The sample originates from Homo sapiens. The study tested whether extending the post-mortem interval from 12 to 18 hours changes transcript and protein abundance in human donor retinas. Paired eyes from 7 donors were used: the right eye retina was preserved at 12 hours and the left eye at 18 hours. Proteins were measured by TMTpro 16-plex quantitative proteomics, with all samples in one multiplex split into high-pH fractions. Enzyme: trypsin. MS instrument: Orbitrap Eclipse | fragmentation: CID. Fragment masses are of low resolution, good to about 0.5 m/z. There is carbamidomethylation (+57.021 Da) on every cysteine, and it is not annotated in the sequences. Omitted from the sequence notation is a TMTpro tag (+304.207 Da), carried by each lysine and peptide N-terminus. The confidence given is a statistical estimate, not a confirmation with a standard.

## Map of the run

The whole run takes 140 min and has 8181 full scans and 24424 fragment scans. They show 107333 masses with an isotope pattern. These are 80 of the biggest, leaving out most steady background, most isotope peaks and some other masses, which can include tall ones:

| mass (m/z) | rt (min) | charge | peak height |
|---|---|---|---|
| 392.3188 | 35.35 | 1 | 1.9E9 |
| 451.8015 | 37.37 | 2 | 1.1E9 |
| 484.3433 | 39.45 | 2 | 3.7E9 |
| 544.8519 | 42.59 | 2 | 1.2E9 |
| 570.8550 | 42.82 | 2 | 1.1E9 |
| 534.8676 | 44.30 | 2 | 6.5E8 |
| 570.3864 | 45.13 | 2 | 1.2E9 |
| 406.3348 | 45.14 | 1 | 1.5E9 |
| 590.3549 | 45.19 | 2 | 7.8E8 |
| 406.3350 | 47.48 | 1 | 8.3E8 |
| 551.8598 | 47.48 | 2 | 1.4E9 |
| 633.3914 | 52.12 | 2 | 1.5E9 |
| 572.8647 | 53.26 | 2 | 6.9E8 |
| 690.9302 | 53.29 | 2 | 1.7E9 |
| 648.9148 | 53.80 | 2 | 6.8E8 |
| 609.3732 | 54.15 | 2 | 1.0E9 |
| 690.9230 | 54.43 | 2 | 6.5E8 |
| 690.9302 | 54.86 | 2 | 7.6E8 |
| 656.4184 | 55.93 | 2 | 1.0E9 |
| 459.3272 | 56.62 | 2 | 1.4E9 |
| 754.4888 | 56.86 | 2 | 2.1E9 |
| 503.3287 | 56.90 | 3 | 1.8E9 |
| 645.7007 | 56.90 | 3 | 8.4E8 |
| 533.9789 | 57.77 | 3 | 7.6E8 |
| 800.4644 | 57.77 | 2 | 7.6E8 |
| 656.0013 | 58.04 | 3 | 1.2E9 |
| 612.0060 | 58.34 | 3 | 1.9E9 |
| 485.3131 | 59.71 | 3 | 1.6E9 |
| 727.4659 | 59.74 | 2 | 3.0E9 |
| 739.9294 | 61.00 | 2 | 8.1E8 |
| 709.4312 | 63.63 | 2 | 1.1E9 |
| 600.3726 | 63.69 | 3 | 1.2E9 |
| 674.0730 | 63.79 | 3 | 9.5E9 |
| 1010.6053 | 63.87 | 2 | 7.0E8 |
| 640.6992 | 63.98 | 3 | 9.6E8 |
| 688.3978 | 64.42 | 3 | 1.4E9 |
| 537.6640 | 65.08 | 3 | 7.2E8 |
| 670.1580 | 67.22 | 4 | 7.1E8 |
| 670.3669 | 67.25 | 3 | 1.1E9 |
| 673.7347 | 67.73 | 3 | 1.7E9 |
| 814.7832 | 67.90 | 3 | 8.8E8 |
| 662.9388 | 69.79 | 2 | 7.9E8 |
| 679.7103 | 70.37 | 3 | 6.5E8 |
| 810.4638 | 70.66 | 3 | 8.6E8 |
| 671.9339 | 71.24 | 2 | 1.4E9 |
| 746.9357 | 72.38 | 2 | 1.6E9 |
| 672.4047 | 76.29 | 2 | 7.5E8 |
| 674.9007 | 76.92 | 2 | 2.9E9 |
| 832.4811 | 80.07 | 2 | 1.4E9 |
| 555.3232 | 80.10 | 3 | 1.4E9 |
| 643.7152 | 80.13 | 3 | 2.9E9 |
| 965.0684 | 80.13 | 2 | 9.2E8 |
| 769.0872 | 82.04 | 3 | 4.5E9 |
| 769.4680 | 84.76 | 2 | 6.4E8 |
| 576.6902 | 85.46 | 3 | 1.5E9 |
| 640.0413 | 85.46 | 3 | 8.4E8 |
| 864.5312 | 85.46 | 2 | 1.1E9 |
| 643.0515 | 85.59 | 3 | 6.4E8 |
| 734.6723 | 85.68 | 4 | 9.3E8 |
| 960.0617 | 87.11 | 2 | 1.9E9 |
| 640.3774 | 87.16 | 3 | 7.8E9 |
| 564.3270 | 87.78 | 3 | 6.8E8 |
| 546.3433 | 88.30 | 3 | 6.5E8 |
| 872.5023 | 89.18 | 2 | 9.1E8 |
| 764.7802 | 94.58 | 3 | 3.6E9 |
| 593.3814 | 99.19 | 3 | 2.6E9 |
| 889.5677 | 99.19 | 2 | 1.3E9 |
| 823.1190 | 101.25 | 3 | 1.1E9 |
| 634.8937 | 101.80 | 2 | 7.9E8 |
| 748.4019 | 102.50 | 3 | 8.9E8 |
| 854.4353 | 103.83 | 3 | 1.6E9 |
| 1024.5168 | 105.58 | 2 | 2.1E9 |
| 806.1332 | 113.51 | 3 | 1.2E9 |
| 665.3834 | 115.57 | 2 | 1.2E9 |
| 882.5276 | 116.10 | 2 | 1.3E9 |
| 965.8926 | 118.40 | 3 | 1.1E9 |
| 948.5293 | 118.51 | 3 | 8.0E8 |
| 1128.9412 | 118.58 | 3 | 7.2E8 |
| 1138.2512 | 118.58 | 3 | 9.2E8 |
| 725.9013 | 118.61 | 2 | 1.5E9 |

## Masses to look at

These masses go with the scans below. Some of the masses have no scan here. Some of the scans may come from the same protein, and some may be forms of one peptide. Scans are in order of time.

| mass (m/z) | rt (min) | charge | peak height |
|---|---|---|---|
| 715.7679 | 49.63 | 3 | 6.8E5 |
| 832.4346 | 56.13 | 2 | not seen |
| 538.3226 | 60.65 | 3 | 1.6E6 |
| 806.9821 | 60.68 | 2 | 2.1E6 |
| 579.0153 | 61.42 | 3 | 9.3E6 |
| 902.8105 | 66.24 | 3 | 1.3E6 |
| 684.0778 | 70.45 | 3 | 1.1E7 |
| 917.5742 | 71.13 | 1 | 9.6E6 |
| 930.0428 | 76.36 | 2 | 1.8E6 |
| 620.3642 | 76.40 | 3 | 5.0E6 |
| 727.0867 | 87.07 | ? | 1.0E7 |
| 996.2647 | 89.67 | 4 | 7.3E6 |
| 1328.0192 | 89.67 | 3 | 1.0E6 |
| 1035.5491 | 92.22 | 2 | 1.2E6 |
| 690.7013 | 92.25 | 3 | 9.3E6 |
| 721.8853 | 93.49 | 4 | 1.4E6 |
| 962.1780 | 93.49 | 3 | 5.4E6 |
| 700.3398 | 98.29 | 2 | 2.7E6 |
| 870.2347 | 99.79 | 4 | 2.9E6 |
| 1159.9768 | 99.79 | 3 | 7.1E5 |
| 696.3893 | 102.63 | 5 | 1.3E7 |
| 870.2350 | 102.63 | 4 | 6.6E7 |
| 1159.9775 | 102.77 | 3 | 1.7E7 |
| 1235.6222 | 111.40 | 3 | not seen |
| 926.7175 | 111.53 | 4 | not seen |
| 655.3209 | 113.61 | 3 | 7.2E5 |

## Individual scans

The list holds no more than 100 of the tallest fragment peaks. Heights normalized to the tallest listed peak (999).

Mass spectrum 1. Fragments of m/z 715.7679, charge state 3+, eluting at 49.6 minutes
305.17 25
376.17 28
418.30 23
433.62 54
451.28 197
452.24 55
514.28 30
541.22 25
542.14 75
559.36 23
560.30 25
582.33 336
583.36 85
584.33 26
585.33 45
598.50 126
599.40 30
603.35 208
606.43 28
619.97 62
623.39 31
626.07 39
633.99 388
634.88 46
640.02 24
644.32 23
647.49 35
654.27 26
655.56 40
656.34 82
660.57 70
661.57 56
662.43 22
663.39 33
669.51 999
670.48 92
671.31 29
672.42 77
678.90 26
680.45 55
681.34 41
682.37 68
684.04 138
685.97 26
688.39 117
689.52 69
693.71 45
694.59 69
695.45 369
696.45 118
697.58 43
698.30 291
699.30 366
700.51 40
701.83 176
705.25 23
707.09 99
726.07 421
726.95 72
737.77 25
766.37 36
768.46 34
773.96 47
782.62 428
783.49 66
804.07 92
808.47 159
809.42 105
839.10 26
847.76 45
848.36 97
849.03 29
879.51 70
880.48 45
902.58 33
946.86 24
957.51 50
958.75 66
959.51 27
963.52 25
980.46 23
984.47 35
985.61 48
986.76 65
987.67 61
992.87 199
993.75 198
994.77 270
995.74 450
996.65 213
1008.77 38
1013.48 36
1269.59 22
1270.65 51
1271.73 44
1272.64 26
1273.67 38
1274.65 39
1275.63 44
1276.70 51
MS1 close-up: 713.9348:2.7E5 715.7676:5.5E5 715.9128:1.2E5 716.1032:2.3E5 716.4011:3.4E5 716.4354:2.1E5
Sequences that fit:
1. KETNNAAIIMK: 99%
From: Glia maturation factor beta (GMFB, P60983)
Peak identities:
  451.28 y1
  582.33 y2
  695.45 y3
  808.47 y4
  879.51 y5
  598.50 b5²⁺
  633.99 b6²⁺
  669.51 b7²⁺
  726.07 b8²⁺
  782.62 b9²⁺
  848.36 b10²⁺ or b2-H2O
  452.24 y1 iso1
  583.36 y2 iso1
  696.45 y3 iso1
  809.42 y4 iso1
  880.48 y5 iso1

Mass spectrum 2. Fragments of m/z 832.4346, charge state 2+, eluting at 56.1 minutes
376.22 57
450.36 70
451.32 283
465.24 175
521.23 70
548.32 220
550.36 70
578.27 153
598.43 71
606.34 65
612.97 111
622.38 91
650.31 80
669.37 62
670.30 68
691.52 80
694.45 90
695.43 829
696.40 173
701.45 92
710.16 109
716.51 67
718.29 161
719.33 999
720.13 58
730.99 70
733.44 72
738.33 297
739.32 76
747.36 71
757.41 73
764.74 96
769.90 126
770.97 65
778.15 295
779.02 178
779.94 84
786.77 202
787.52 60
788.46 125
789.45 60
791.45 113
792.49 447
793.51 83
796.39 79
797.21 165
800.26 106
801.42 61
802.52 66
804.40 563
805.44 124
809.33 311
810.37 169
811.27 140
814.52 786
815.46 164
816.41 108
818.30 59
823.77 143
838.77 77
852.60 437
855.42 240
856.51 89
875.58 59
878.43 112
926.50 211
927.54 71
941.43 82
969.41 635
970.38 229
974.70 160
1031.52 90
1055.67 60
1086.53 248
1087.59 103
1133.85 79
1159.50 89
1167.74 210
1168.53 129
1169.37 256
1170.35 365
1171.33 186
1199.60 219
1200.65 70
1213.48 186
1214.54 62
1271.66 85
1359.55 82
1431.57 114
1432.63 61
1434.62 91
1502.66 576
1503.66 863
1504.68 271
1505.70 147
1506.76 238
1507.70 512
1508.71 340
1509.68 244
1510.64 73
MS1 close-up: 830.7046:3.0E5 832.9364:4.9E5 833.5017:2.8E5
Sequences that fit:
1. CLCACPFK: 99%
From: Complement component C9 (C9, P02748)
Peak identities:
  451.32 y1
  598.43 y2
  695.43 y3
  855.42 y4
  926.50 y5
  1086.53 y6
  1199.60 y7
  465.24 b1
  578.27 b2
  738.33 b3
  809.33 b4
  969.41 b5
  1213.48 b7
  791.45 b4-H2O
  550.36 a2
  941.43 a5
  696.40 y3 iso1
  739.32 b3 iso1
  810.37 b4 iso1
  856.51 y4 iso1
  927.54 y5 iso1
  970.38 b5 iso1
  1087.59 y6 iso1
  1200.65 y7 iso1
  1214.54 b7 iso1

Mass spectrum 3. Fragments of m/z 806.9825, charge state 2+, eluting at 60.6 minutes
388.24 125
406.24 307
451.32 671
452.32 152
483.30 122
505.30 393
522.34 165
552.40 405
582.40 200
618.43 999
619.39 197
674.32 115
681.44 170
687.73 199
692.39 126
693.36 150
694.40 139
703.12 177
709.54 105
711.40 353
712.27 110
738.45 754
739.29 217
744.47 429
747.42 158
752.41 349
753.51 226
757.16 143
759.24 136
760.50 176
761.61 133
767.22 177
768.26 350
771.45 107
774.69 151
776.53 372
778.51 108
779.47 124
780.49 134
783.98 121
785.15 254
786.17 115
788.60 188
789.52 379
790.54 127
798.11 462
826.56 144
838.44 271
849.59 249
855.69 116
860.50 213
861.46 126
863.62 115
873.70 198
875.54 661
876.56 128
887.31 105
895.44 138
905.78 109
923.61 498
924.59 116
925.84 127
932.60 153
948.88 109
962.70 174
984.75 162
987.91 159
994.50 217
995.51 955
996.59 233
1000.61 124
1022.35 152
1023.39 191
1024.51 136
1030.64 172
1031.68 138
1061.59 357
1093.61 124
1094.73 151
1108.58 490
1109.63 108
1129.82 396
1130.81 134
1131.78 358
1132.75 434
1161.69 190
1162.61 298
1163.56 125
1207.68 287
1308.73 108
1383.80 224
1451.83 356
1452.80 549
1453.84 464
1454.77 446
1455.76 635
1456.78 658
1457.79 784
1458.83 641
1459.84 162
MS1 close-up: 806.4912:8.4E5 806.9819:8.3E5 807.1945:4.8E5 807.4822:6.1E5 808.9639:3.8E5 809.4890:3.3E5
Sequences that fit:
1. TVLWAGETK: 99%
From: Auxilin (DNAJC6, O75061)
Peak identities:
  451.32 y1
  552.40 y2
  681.44 y3
  738.45 y4
  995.51 y6
  1108.58 y7
  1207.68 y8
  406.24 b1
  505.30 b2
  618.43 b3
  875.54 b5
  932.60 b6
  1061.59 b7
  1162.61 b8
  798.11 precursor-H2O²⁺
  452.32 y1 iso1
  619.39 b3 iso1
  739.29 y4 iso1
  876.56 b5 iso1
  996.59 y6 iso1
  1109.63 y7 iso1
  1163.56 b8 iso1

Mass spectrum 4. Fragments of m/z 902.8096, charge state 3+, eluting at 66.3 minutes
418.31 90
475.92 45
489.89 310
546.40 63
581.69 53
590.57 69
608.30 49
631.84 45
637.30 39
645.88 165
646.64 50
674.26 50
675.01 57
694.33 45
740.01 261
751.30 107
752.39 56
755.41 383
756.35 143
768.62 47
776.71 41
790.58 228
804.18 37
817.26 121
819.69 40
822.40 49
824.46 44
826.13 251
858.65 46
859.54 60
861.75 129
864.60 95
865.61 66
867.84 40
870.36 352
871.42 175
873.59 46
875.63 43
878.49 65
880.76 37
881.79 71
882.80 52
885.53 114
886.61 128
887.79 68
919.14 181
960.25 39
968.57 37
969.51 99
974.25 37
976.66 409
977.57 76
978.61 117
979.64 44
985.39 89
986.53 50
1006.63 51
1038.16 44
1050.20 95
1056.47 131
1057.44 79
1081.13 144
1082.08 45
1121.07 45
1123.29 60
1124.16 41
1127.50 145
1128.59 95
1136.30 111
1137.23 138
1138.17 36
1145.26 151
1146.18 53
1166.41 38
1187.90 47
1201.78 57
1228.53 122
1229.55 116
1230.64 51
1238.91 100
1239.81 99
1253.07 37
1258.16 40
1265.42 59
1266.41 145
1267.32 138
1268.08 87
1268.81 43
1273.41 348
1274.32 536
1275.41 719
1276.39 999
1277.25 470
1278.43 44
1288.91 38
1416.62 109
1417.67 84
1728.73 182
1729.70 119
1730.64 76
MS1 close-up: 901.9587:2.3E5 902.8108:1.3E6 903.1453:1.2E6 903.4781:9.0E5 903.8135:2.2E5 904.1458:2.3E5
Sequences that fit:
1. LQKPSQGMTAADDFFQGTR: 99%
From: Dihydropyrimidinase-related protein 1 (CRMP1, Q14194)
Peak identities:
  608.30 y5
  755.41 y6
  870.36 y7
  985.39 y8
  1056.47 y9
  1127.50 y10
  1228.53 y11
  1416.62 y13
  1728.73 y16
  1081.13 y17²⁺
  1145.26 y18²⁺
  418.31 b1
  546.40 b2
  978.61 b3
  489.89 b3²⁺
  645.88 b6²⁺
  740.01 b8²⁺
  790.58 b9²⁺
  826.13 b10²⁺
  861.75 b11²⁺
  919.14 b12²⁺
  976.66 b13²⁺
  1050.20 b14²⁺
  1136.30 y18-H2O²⁺
  756.35 y6 iso1
  871.42 y7 iso1
  979.64 b3 iso1
  986.53 y8 iso1
  1057.44 y9 iso1
  1128.59 y10 iso1
  1229.55 y11 iso1
  1417.67 y13 iso1
  1729.70 y16 iso1

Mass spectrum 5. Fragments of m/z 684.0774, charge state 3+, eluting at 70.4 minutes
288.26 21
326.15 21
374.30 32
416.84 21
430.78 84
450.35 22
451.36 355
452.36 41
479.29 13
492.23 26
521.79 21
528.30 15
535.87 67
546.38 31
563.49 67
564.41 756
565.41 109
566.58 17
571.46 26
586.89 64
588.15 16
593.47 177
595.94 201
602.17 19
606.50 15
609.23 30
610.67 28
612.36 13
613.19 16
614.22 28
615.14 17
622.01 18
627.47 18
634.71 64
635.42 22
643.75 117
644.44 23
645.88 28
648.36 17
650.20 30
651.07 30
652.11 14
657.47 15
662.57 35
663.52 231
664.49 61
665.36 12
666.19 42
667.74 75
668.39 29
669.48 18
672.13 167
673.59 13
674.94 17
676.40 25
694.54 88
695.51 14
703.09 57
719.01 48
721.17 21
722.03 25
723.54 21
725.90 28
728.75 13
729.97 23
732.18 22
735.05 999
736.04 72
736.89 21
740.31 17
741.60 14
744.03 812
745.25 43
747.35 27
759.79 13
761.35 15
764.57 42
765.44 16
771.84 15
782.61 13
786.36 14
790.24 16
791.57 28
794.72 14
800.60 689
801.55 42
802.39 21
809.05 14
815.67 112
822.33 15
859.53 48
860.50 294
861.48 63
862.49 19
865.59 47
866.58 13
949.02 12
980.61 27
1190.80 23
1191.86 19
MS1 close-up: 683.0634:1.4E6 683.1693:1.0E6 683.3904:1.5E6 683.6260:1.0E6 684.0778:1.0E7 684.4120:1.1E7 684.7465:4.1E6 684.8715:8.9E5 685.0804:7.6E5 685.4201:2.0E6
Sequences that fit:
1. HTGFIPLDTTVLK: 99%
From: Auxilin (DNAJC6, O75061)
Peak identities:
  451.36 y1
  564.41 y2
  663.52 y3
  764.57 y4
  865.59 y5
  980.61 y6
  1190.80 y8
  595.94 y8²⁺
  747.35 b4
  860.50 b5
  430.78 b5²⁺
  535.87 b7²⁺
  593.47 b8²⁺
  694.54 b10²⁺
  744.03 b11²⁺
  800.60 b12²⁺
  546.38 y2-H2O
  735.05 b11-H2O²⁺
  643.75 b9²⁺ or y9-H2O²⁺
  452.36 y1 iso1
  565.41 y2 iso1
  664.49 y3 iso1
  765.44 y4 iso1
  861.48 b5 iso1
  866.58 y5 iso1
  1191.86 y8 iso1

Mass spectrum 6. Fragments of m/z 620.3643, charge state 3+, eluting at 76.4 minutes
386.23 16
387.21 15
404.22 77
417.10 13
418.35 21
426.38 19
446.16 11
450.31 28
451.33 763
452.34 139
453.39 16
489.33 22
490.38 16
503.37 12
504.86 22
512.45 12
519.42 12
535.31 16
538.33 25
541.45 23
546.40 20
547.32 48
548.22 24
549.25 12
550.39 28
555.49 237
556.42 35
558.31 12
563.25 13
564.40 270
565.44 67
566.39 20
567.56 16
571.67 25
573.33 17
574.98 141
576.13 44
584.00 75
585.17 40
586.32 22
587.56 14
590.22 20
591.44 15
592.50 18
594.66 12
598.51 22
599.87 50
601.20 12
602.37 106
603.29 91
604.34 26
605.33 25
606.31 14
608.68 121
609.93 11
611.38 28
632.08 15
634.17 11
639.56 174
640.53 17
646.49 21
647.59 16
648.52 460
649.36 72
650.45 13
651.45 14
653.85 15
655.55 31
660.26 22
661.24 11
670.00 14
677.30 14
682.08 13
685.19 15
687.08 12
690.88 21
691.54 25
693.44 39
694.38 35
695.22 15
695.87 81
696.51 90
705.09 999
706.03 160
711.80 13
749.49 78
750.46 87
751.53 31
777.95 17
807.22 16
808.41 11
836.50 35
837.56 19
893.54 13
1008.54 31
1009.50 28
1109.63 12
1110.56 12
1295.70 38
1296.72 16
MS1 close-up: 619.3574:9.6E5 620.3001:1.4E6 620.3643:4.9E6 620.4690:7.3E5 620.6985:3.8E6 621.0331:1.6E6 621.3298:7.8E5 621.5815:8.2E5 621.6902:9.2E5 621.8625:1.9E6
Sequences that fit:
1. LALFSGDTGEIK: 99%
From: RuvB-like 2 (RUVBL2, Q9Y230)
Peak identities:
  451.33 y1
  564.40 y2
  693.44 y3
  750.46 y4
  418.35 b1
  489.33 b2
  602.37 b3
  749.49 b4
  836.50 b5
  1008.54 b7
  504.86 b7²⁺
  555.49 b8²⁺
  584.00 b9²⁺
  1295.70 b10
  648.52 b10²⁺
  705.09 b11²⁺
  574.98 b9-H2O²⁺
  639.56 b10-H2O²⁺
  695.87 b11-H2O²⁺
  452.34 y1 iso1
  565.44 y2 iso1
  751.53 y4 iso1
  837.56 b5 iso1
  1296.72 b10 iso1

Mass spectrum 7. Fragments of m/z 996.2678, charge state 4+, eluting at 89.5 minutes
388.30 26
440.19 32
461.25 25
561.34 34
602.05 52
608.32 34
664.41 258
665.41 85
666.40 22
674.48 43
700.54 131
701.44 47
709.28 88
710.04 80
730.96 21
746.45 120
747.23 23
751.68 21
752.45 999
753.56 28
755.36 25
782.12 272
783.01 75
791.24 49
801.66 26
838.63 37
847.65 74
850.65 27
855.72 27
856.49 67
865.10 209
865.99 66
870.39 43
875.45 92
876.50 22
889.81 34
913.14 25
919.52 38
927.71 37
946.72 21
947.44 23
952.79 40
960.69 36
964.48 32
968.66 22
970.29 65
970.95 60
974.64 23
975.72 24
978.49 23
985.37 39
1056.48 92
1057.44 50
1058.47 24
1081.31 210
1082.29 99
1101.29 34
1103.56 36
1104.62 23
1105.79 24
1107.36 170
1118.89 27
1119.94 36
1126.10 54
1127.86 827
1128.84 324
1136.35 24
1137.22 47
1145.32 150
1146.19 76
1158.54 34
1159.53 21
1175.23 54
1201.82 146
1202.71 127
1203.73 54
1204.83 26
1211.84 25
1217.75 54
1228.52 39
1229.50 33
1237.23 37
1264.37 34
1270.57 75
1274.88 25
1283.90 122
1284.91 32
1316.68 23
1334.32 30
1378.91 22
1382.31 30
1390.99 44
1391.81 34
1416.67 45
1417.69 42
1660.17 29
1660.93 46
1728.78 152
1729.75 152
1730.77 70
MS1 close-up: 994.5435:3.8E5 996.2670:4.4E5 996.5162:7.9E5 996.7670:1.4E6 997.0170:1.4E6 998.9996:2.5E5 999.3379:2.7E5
Against scan 4, this peptide measures about 1275.64 Da heavier. Recurring here: scan 4's y7, y8, y9, y11, y13, y16, y17²⁺ and y18²⁺. Moved by the same mass, divided by the ion's charge: that scan's b3²⁺ to 1127.86 (b15²⁺ here), b6²⁺ to 1283.90 (b18²⁺ here).
Sequences that fit:
1. M[Oxidation]VIPGGIDVNTYLQKPSQGMTAADDFFQGTR: 99%
From: Dihydropyrimidinase-related protein 1 (CRMP1, Q14194)
Peak identities:
  461.25 y4
  608.32 y5
  755.36 y6
  870.39 y7
  985.37 y8
  1056.48 y9
  1228.52 y11
  1416.67 y13
  1728.78 y16
  865.10 y16²⁺
  1081.31 y17²⁺
  1145.32 y18²⁺
  1201.82 y19²⁺
  664.41 b3
  875.45 b6
  1103.56 b8
  1316.68 b10
  1127.86 b15²⁺
  752.45 b15³⁺
  1283.90 b18²⁺
  709.28 y13²⁺ or b11²⁺
  665.41 b3 iso1
  876.50 b6 iso1
  1057.44 y9 iso1
  1104.62 b8 iso1
  1229.50 y11 iso1
  1729.75 y16 iso1

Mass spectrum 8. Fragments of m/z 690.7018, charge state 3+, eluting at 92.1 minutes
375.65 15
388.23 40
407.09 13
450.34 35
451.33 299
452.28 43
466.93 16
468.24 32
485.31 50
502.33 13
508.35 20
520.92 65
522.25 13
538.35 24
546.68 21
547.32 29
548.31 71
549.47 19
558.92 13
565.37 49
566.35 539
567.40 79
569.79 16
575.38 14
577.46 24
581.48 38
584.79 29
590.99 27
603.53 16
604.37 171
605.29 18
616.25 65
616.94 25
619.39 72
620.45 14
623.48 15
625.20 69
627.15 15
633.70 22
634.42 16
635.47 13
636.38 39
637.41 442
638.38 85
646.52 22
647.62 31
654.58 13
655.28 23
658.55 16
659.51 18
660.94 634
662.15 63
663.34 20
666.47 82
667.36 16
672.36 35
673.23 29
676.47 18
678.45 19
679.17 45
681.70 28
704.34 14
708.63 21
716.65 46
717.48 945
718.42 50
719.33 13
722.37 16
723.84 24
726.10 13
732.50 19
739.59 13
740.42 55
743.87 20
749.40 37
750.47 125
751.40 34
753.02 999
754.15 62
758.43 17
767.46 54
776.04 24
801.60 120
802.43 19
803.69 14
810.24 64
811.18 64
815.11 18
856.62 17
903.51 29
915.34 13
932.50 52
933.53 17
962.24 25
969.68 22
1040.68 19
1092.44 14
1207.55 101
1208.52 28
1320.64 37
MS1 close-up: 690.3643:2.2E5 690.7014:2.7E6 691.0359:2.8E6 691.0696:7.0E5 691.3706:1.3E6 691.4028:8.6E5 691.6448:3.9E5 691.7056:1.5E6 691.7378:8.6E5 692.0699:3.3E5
Sequences that fit:
1. YLGYMCDLLADK: 99%
From: Auxilin (DNAJC6, O75061)
Peak identities:
  451.33 y1
  566.35 y2
  637.41 y3
  750.47 y4
  468.24 b1
  581.48 b2
  932.50 b5
  1207.55 b7
  604.37 b7²⁺
  1320.64 b8
  660.94 b8²⁺
  717.48 b9²⁺
  753.02 b10²⁺
  548.31 y2-H2O
  619.39 y3-H2O
  801.60 b4 or b11-H2O²⁺
  452.28 y1 iso1
  549.47 y2-H2O iso1
  567.40 y2 iso1
  620.45 y3-H2O iso1
  751.40 y4 iso1
  933.53 b5 iso1
  1208.52 b7 iso1

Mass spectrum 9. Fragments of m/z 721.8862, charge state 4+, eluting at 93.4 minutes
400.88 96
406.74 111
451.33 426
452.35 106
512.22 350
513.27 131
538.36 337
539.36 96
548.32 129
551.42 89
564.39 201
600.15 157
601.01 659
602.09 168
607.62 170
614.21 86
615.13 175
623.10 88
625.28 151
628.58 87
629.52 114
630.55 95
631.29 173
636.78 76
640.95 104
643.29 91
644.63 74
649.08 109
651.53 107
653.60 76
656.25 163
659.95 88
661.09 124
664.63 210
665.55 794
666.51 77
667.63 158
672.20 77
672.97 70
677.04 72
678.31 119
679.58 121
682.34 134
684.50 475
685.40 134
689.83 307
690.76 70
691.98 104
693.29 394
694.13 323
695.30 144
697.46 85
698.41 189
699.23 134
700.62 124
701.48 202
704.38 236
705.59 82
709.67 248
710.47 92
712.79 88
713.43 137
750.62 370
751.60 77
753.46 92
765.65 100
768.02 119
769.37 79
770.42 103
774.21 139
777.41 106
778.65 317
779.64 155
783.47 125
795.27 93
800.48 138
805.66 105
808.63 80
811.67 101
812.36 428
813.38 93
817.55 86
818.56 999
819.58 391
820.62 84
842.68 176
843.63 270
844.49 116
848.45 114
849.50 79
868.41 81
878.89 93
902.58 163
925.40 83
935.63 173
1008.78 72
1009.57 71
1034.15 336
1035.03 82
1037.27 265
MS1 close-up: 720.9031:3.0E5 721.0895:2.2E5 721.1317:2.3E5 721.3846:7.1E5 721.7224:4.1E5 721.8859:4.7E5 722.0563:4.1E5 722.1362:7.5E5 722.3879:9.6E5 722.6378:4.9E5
Sequences that fit:
1. SILTVPWVELGGECNINCSK: 99%
From: Oxysterol-binding protein-related protein 9 (OSBPL9, Q96SU4)
Peak identities:
  451.33 y1
  538.36 y2
  698.41 y3
  812.36 y4
  778.65 y11²⁺
  1034.15 y15²⁺
  818.56 b5
  750.62 b11²⁺
  843.63 b13²⁺
  1037.27 b16²⁺
  769.37 y11-H2O²⁺
  701.48 b4-H2O
  800.48 b5-H2O
  452.35 y1 iso1
  539.36 y2 iso1
  813.38 y4 iso1
  819.58 b5 iso1

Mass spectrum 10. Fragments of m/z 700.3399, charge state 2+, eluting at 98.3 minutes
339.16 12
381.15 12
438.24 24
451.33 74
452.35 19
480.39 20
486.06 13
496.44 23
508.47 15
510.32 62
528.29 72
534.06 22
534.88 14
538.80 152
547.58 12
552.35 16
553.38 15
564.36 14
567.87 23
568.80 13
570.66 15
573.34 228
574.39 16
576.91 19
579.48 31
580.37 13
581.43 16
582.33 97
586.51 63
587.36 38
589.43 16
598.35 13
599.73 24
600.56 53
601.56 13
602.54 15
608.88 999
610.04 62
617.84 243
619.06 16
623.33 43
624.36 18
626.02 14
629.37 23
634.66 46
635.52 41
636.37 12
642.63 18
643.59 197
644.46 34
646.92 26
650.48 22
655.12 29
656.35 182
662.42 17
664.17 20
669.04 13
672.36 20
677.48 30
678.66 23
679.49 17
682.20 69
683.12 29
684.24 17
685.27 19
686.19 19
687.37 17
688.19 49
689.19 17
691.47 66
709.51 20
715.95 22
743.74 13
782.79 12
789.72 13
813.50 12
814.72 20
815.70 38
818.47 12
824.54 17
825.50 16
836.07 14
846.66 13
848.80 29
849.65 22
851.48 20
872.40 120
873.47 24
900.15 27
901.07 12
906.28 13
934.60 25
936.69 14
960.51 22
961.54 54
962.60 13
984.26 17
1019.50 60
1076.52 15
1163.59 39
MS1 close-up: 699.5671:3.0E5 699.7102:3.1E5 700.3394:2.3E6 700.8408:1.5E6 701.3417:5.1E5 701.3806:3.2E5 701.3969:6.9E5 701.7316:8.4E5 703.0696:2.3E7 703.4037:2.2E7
Sequences that fit:
1. MCLYFGSAF: 80%
From: Cytochrome c oxidase subunit 7C, mitochondrial (COX7C, P15954), if the peptide is right
Peak identities:
  528.29 y5
  872.40 b4
  1019.50 b5
  1163.59 b7
  510.32 y5-H2O
  873.47 b4 iso1

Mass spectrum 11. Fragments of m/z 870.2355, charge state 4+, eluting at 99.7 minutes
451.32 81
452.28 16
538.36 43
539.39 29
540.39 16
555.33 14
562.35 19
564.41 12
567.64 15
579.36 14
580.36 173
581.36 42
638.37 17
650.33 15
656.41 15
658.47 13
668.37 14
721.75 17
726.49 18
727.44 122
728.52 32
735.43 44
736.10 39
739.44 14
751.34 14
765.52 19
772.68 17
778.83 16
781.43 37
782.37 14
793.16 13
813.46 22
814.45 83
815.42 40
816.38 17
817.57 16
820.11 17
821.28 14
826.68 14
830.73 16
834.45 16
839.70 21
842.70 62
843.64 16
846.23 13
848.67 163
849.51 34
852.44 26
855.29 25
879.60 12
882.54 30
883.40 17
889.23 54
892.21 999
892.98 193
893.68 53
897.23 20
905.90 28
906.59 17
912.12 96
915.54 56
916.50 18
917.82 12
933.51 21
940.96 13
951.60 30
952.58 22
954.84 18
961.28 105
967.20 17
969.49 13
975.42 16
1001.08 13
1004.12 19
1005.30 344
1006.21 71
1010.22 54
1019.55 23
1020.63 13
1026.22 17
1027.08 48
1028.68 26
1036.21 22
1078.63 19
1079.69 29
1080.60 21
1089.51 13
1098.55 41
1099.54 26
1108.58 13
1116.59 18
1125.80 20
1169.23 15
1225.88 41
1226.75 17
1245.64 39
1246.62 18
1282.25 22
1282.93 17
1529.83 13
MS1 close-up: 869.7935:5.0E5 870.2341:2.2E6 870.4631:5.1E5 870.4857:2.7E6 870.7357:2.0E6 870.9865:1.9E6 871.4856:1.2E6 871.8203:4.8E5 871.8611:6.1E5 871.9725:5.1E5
Sequences that fit:
1. AALVGGTTMIIDHVVPEPGSSLLTSFEK: 99%
From: Dihydropyrimidinase-related protein 1 (CRMP1, Q14194)
Peak identities:
  451.32 y1
  580.36 y2
  727.44 y3
  814.45 y4
  915.54 y5
  1028.68 y6
  735.43 y11²⁺
  848.67 y13²⁺
  842.70 b14²⁺
  892.21 b15²⁺
  1005.30 b17²⁺
  1125.80 b20²⁺
  1225.88 b22²⁺
  1282.25 b23²⁺
  452.28 y1 iso1
  581.36 y2 iso1
  728.52 y3 iso1
  815.42 y4 iso1
  916.50 y5 iso1

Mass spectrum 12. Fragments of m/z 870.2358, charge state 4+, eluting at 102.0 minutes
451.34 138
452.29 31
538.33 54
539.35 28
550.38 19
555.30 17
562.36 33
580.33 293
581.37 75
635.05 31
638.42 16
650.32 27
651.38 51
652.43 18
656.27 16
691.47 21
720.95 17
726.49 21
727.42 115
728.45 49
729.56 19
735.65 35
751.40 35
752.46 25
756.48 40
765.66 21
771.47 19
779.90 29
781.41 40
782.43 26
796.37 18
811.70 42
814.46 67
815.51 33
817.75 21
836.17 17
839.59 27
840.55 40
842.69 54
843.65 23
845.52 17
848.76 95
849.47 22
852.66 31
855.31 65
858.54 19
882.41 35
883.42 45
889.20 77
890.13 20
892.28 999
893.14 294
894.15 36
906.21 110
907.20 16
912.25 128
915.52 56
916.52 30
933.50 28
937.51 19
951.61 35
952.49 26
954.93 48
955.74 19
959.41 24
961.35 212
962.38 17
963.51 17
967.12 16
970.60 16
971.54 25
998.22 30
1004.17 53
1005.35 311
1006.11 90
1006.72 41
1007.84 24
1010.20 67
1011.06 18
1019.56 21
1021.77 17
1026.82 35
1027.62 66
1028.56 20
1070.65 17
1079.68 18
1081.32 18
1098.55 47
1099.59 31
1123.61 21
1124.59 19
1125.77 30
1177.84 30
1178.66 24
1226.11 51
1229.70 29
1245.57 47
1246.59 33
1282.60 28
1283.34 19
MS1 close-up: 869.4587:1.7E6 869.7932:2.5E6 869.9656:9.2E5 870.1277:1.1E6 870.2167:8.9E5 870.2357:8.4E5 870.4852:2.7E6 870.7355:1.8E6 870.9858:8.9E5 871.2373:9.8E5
The same precursor as scan 11, but 2 min later. Shared peaks include scan 11's b15²⁺, b17²⁺, y1, y2, y3, y4, y5 and y13²⁺.
Sequences that fit:
1. AALVGGTTMIIDHVVPEPGSSLLTSFEK: 90%
From: Dihydropyrimidinase-related protein 1 (CRMP1, Q14194)
Peak identities:
  451.34 y1
  580.33 y2
  727.42 y3
  814.46 y4
  915.52 y5
  848.76 y13²⁺
  892.28 b15²⁺
  1005.35 b17²⁺
  452.29 y1 iso1
  581.37 y2 iso1
  728.45 y3 iso1
  815.51 y4 iso1
  916.52 y5 iso1

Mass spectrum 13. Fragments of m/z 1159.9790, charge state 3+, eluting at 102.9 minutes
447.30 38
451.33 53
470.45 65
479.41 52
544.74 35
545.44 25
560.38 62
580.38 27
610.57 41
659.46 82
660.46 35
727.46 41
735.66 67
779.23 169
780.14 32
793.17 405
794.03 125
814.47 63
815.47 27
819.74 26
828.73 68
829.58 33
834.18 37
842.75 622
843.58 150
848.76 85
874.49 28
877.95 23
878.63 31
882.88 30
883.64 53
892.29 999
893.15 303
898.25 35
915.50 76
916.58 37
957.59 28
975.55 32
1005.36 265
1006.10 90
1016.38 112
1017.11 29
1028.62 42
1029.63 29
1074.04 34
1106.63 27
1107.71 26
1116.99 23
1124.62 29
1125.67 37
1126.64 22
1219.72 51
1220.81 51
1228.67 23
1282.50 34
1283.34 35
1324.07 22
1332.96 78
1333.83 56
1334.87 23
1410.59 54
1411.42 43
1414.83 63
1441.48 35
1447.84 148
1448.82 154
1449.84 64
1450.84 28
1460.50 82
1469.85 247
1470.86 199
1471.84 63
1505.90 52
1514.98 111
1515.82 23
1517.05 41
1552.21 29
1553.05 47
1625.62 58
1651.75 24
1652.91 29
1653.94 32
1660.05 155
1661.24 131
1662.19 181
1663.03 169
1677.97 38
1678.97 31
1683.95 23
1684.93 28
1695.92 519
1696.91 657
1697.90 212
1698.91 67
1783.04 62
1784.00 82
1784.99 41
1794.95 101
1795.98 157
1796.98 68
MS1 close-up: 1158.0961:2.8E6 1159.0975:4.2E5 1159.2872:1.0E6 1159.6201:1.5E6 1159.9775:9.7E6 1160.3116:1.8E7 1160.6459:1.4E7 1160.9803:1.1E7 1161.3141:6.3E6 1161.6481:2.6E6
Same neutral mass as scan 12, at another charge. Recurring here: scan 12's b15²⁺, b17²⁺, y1, y2, y3, y4, y5 and y13²⁺.
Sequences that fit:
1. AALVGGTTMIIDHVVPEPGSSLLTSFEK: 99%
From: Dihydropyrimidinase-related protein 1 (CRMP1, Q14194)
Peak identities:
  451.33 y1
  580.38 y2
  727.46 y3
  814.47 y4
  915.50 y5
  1028.62 y6
  1228.67 y8
  1469.85 y11
  1695.92 y13
  848.76 y13²⁺
  1794.95 y14
  1016.38 y16²⁺
  447.30 b2
  560.38 b3
  659.46 b4
  874.49 b7
  975.55 b8
  1106.63 b9
  1219.72 b10
  1447.84 b12
  793.17 b13²⁺
  1683.95 b14
  842.75 b14²⁺
  1783.04 b15
  892.29 b15²⁺
  1005.36 b17²⁺
  1125.67 b20²⁺
  1677.97 y13-H2O
  957.59 b8-H2O
  660.46 b4 iso1
  815.47 y4 iso1
  916.58 y5 iso1
  1029.63 y6 iso1
  1448.82 b12 iso1
  1470.86 y11 iso1
  1684.93 b14 iso1
  1696.91 y13 iso1
  1784.00 b15 iso1

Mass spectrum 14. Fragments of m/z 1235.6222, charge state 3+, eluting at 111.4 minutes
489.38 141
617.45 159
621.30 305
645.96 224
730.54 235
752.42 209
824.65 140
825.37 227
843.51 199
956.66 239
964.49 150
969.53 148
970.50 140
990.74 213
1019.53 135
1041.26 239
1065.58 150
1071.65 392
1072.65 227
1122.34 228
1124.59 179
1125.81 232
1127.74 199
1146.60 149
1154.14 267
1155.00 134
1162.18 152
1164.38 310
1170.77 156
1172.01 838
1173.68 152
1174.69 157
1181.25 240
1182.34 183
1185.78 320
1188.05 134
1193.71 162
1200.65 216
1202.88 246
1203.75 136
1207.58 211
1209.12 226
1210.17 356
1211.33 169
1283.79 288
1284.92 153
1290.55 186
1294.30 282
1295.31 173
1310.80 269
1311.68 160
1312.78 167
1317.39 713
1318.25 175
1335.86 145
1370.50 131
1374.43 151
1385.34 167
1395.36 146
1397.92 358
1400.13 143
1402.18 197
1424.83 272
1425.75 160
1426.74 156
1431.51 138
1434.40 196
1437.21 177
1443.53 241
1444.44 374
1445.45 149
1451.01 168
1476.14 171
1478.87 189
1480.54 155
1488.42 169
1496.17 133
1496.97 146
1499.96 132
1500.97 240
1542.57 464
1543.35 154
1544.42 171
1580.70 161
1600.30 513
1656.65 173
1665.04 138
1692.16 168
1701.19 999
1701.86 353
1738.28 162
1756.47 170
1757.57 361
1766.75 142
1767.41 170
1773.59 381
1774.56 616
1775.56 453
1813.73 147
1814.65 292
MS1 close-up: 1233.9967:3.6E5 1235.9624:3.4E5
Sequences that fit:
1. ALQLILDVLNPETSEDENDRVVVTDDSDER at M+1: 80%
2. ALQLILDVLNPETSEDEN[Deamidated]DRVVVTDDSDER: 15%
The 1 Da shift has two readings: isotope or deamidation.
From: Myb-binding protein 1A (MYBBP1A, Q9BQG0)
Peak identities, taking the likeliest candidate:
  621.30 y5
  1290.55 y11
  645.96 y11²⁺
  990.74 y17²⁺
  1041.26 y18²⁺
  1154.14 y20²⁺
  1317.39 y23²⁺
  1431.51 y25²⁺
  1544.42 y27²⁺
  1665.04 y29²⁺
  489.38 b2
  617.45 b3
  730.54 b4
  843.51 b5
  956.66 b6
  1071.65 b7
  1170.77 b8
  1283.79 b9
  1397.92 b10
  1207.58 b19²⁺
  1434.40 b23²⁺
  1542.57 b25²⁺
  1600.30 b26²⁺
  1701.19 b28²⁺
  1072.65 b7 iso1
  1284.92 b9 iso1

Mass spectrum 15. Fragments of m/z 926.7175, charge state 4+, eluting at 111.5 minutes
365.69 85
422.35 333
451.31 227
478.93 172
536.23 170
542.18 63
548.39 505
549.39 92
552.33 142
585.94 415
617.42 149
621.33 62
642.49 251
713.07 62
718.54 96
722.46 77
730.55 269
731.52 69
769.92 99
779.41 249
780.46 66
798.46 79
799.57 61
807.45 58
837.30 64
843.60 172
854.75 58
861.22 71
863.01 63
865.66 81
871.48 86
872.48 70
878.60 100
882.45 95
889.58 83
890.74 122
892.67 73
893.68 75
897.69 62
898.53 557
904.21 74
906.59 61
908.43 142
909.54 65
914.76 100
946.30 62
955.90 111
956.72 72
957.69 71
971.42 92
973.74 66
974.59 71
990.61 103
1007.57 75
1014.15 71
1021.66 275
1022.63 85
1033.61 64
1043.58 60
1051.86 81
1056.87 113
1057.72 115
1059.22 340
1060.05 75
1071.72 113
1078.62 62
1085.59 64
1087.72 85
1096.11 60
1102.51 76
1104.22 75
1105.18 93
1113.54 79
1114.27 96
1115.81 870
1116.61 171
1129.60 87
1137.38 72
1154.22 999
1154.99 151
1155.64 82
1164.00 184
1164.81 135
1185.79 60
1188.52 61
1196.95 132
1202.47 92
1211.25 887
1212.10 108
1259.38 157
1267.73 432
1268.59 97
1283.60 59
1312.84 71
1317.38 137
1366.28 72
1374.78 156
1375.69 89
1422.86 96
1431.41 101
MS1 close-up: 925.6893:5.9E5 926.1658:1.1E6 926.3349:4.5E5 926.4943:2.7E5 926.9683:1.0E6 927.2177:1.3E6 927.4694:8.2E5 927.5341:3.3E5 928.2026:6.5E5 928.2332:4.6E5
Sequences that fit:
1. ALQLILDVLNPETSEDENDRVVVTDDSDER: 90%
From: Myb-binding protein 1A (MYBBP1A, Q9BQG0)
Peak identities:
  621.33 y5
  837.30 y7
  882.45 y15²⁺
  990.61 y17²⁺
  1154.22 y20²⁺
  769.92 y20³⁺
  1211.25 y21²⁺
  1267.73 y22²⁺
  1317.38 y23²⁺
  878.60 y23³⁺
  1374.78 y24²⁺
  1431.41 y25²⁺
  617.42 b3
  730.55 b4
  843.60 b5
  422.35 b5²⁺
  1071.72 b7
  585.94 b8²⁺
  971.42 b15²⁺
  731.52 b4 iso1

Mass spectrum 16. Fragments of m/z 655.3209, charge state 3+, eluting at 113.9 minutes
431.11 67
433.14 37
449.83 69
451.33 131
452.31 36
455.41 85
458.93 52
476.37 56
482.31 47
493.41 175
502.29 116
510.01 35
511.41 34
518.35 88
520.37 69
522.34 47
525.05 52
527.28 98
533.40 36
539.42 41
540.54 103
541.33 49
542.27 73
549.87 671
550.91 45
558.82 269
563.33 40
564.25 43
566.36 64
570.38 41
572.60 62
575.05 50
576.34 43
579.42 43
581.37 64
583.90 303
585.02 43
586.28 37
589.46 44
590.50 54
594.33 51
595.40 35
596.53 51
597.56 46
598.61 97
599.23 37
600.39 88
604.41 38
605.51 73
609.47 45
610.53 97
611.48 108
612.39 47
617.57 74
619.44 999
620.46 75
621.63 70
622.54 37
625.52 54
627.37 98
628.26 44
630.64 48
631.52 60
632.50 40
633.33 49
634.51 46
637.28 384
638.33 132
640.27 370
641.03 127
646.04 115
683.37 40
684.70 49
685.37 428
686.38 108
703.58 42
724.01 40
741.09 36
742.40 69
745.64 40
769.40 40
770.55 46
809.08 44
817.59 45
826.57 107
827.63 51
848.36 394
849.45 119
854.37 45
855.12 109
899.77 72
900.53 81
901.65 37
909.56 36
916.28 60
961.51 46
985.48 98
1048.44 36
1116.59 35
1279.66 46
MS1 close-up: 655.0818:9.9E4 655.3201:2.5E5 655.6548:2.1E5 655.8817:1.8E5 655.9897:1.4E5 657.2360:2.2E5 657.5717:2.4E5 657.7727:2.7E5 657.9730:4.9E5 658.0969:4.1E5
Sequences that fit:
1. FSETFSLYPQFM[Oxidation]F: 85%
From: Protein transport protein Sec23A (SEC23A, Q15436)
Peak identities:
  685.37 y5
  848.36 y6
  961.51 y7
  1048.44 y8
  539.42 b2
  769.40 b4
  502.29 b6²⁺
  1116.59 b7
  558.82 b7²⁺
  1279.66 b8
  826.57 b11²⁺
  985.48 b6-H2O
  493.41 b6-H2O²⁺
  549.87 b7-H2O²⁺
  640.27 a3 or b8²⁺
  686.38 y5 iso1
  849.45 y6 iso1

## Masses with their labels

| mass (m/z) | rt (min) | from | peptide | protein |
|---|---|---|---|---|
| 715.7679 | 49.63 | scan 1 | KETNNAAIIMK | GMFB |
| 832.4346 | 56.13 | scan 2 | CLCACPFK | C9 |
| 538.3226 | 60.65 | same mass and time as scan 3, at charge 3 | TVLWAGETK | DNAJC6 |
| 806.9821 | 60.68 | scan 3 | TVLWAGETK | DNAJC6 |
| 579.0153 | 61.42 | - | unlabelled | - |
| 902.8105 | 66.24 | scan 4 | LQKPSQGMTAADDFFQGTR | CRMP1 |
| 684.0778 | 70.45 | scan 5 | HTGFIPLDTTVLK | DNAJC6 |
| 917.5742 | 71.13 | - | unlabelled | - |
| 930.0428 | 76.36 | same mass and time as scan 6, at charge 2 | LALFSGDTGEIK | RUVBL2 |
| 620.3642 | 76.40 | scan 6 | LALFSGDTGEIK | RUVBL2 |
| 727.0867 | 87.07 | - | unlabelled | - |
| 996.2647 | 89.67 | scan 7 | M[Oxidation]VIPGGIDVNTYLQKPSQGMTAADDFFQGTR | CRMP1 |
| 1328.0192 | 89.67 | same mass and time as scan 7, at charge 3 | M[Oxidation]VIPGGIDVNTYLQKPSQGMTAADDFFQGTR | CRMP1 |
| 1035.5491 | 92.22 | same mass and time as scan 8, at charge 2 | YLGYMCDLLADK | DNAJC6 |
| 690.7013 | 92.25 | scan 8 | YLGYMCDLLADK | DNAJC6 |
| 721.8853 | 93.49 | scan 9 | SILTVPWVELGGECNINCSK | OSBPL9 |
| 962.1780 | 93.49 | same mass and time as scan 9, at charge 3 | SILTVPWVELGGECNINCSK | OSBPL9 |
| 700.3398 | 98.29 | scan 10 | MCLYFGSAF (uncertain) | COX7C, if the peptide is right |
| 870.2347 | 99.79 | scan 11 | AALVGGTTMIIDHVVPEPGSSLLTSFEK | CRMP1 |
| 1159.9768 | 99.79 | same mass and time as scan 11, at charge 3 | AALVGGTTMIIDHVVPEPGSSLLTSFEK | CRMP1 |
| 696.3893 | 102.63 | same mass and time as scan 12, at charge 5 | AALVGGTTMIIDHVVPEPGSSLLTSFEK | CRMP1 |
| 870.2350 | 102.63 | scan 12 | AALVGGTTMIIDHVVPEPGSSLLTSFEK | CRMP1 |
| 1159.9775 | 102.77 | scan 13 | AALVGGTTMIIDHVVPEPGSSLLTSFEK | CRMP1 |
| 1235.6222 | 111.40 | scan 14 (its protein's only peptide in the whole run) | ALQLILDVLNPETSEDENDRVVVTDDSDER at M+1 (uncertain) | MYBBP1A (rests on one peptide) |
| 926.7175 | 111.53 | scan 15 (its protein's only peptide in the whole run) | ALQLILDVLNPETSEDENDRVVVTDDSDER | MYBBP1A (rests on one peptide) |
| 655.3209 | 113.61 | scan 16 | FSETFSLYPQFM[Oxidation]F | SEC23A |

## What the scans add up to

- Scans 3, 5 and 8: 3 peptides of Auxilin (DNAJC6, O75061). These scans cover residues 211-222, 326-338 and 842-850 of its 913 residues.
- Scans 4, 7, 11, 12 and 13: 3 peptides of Dihydropyrimidinase-related protein 1 (CRMP1, Q14194). These scans cover residues 64-122 of its 572 residues.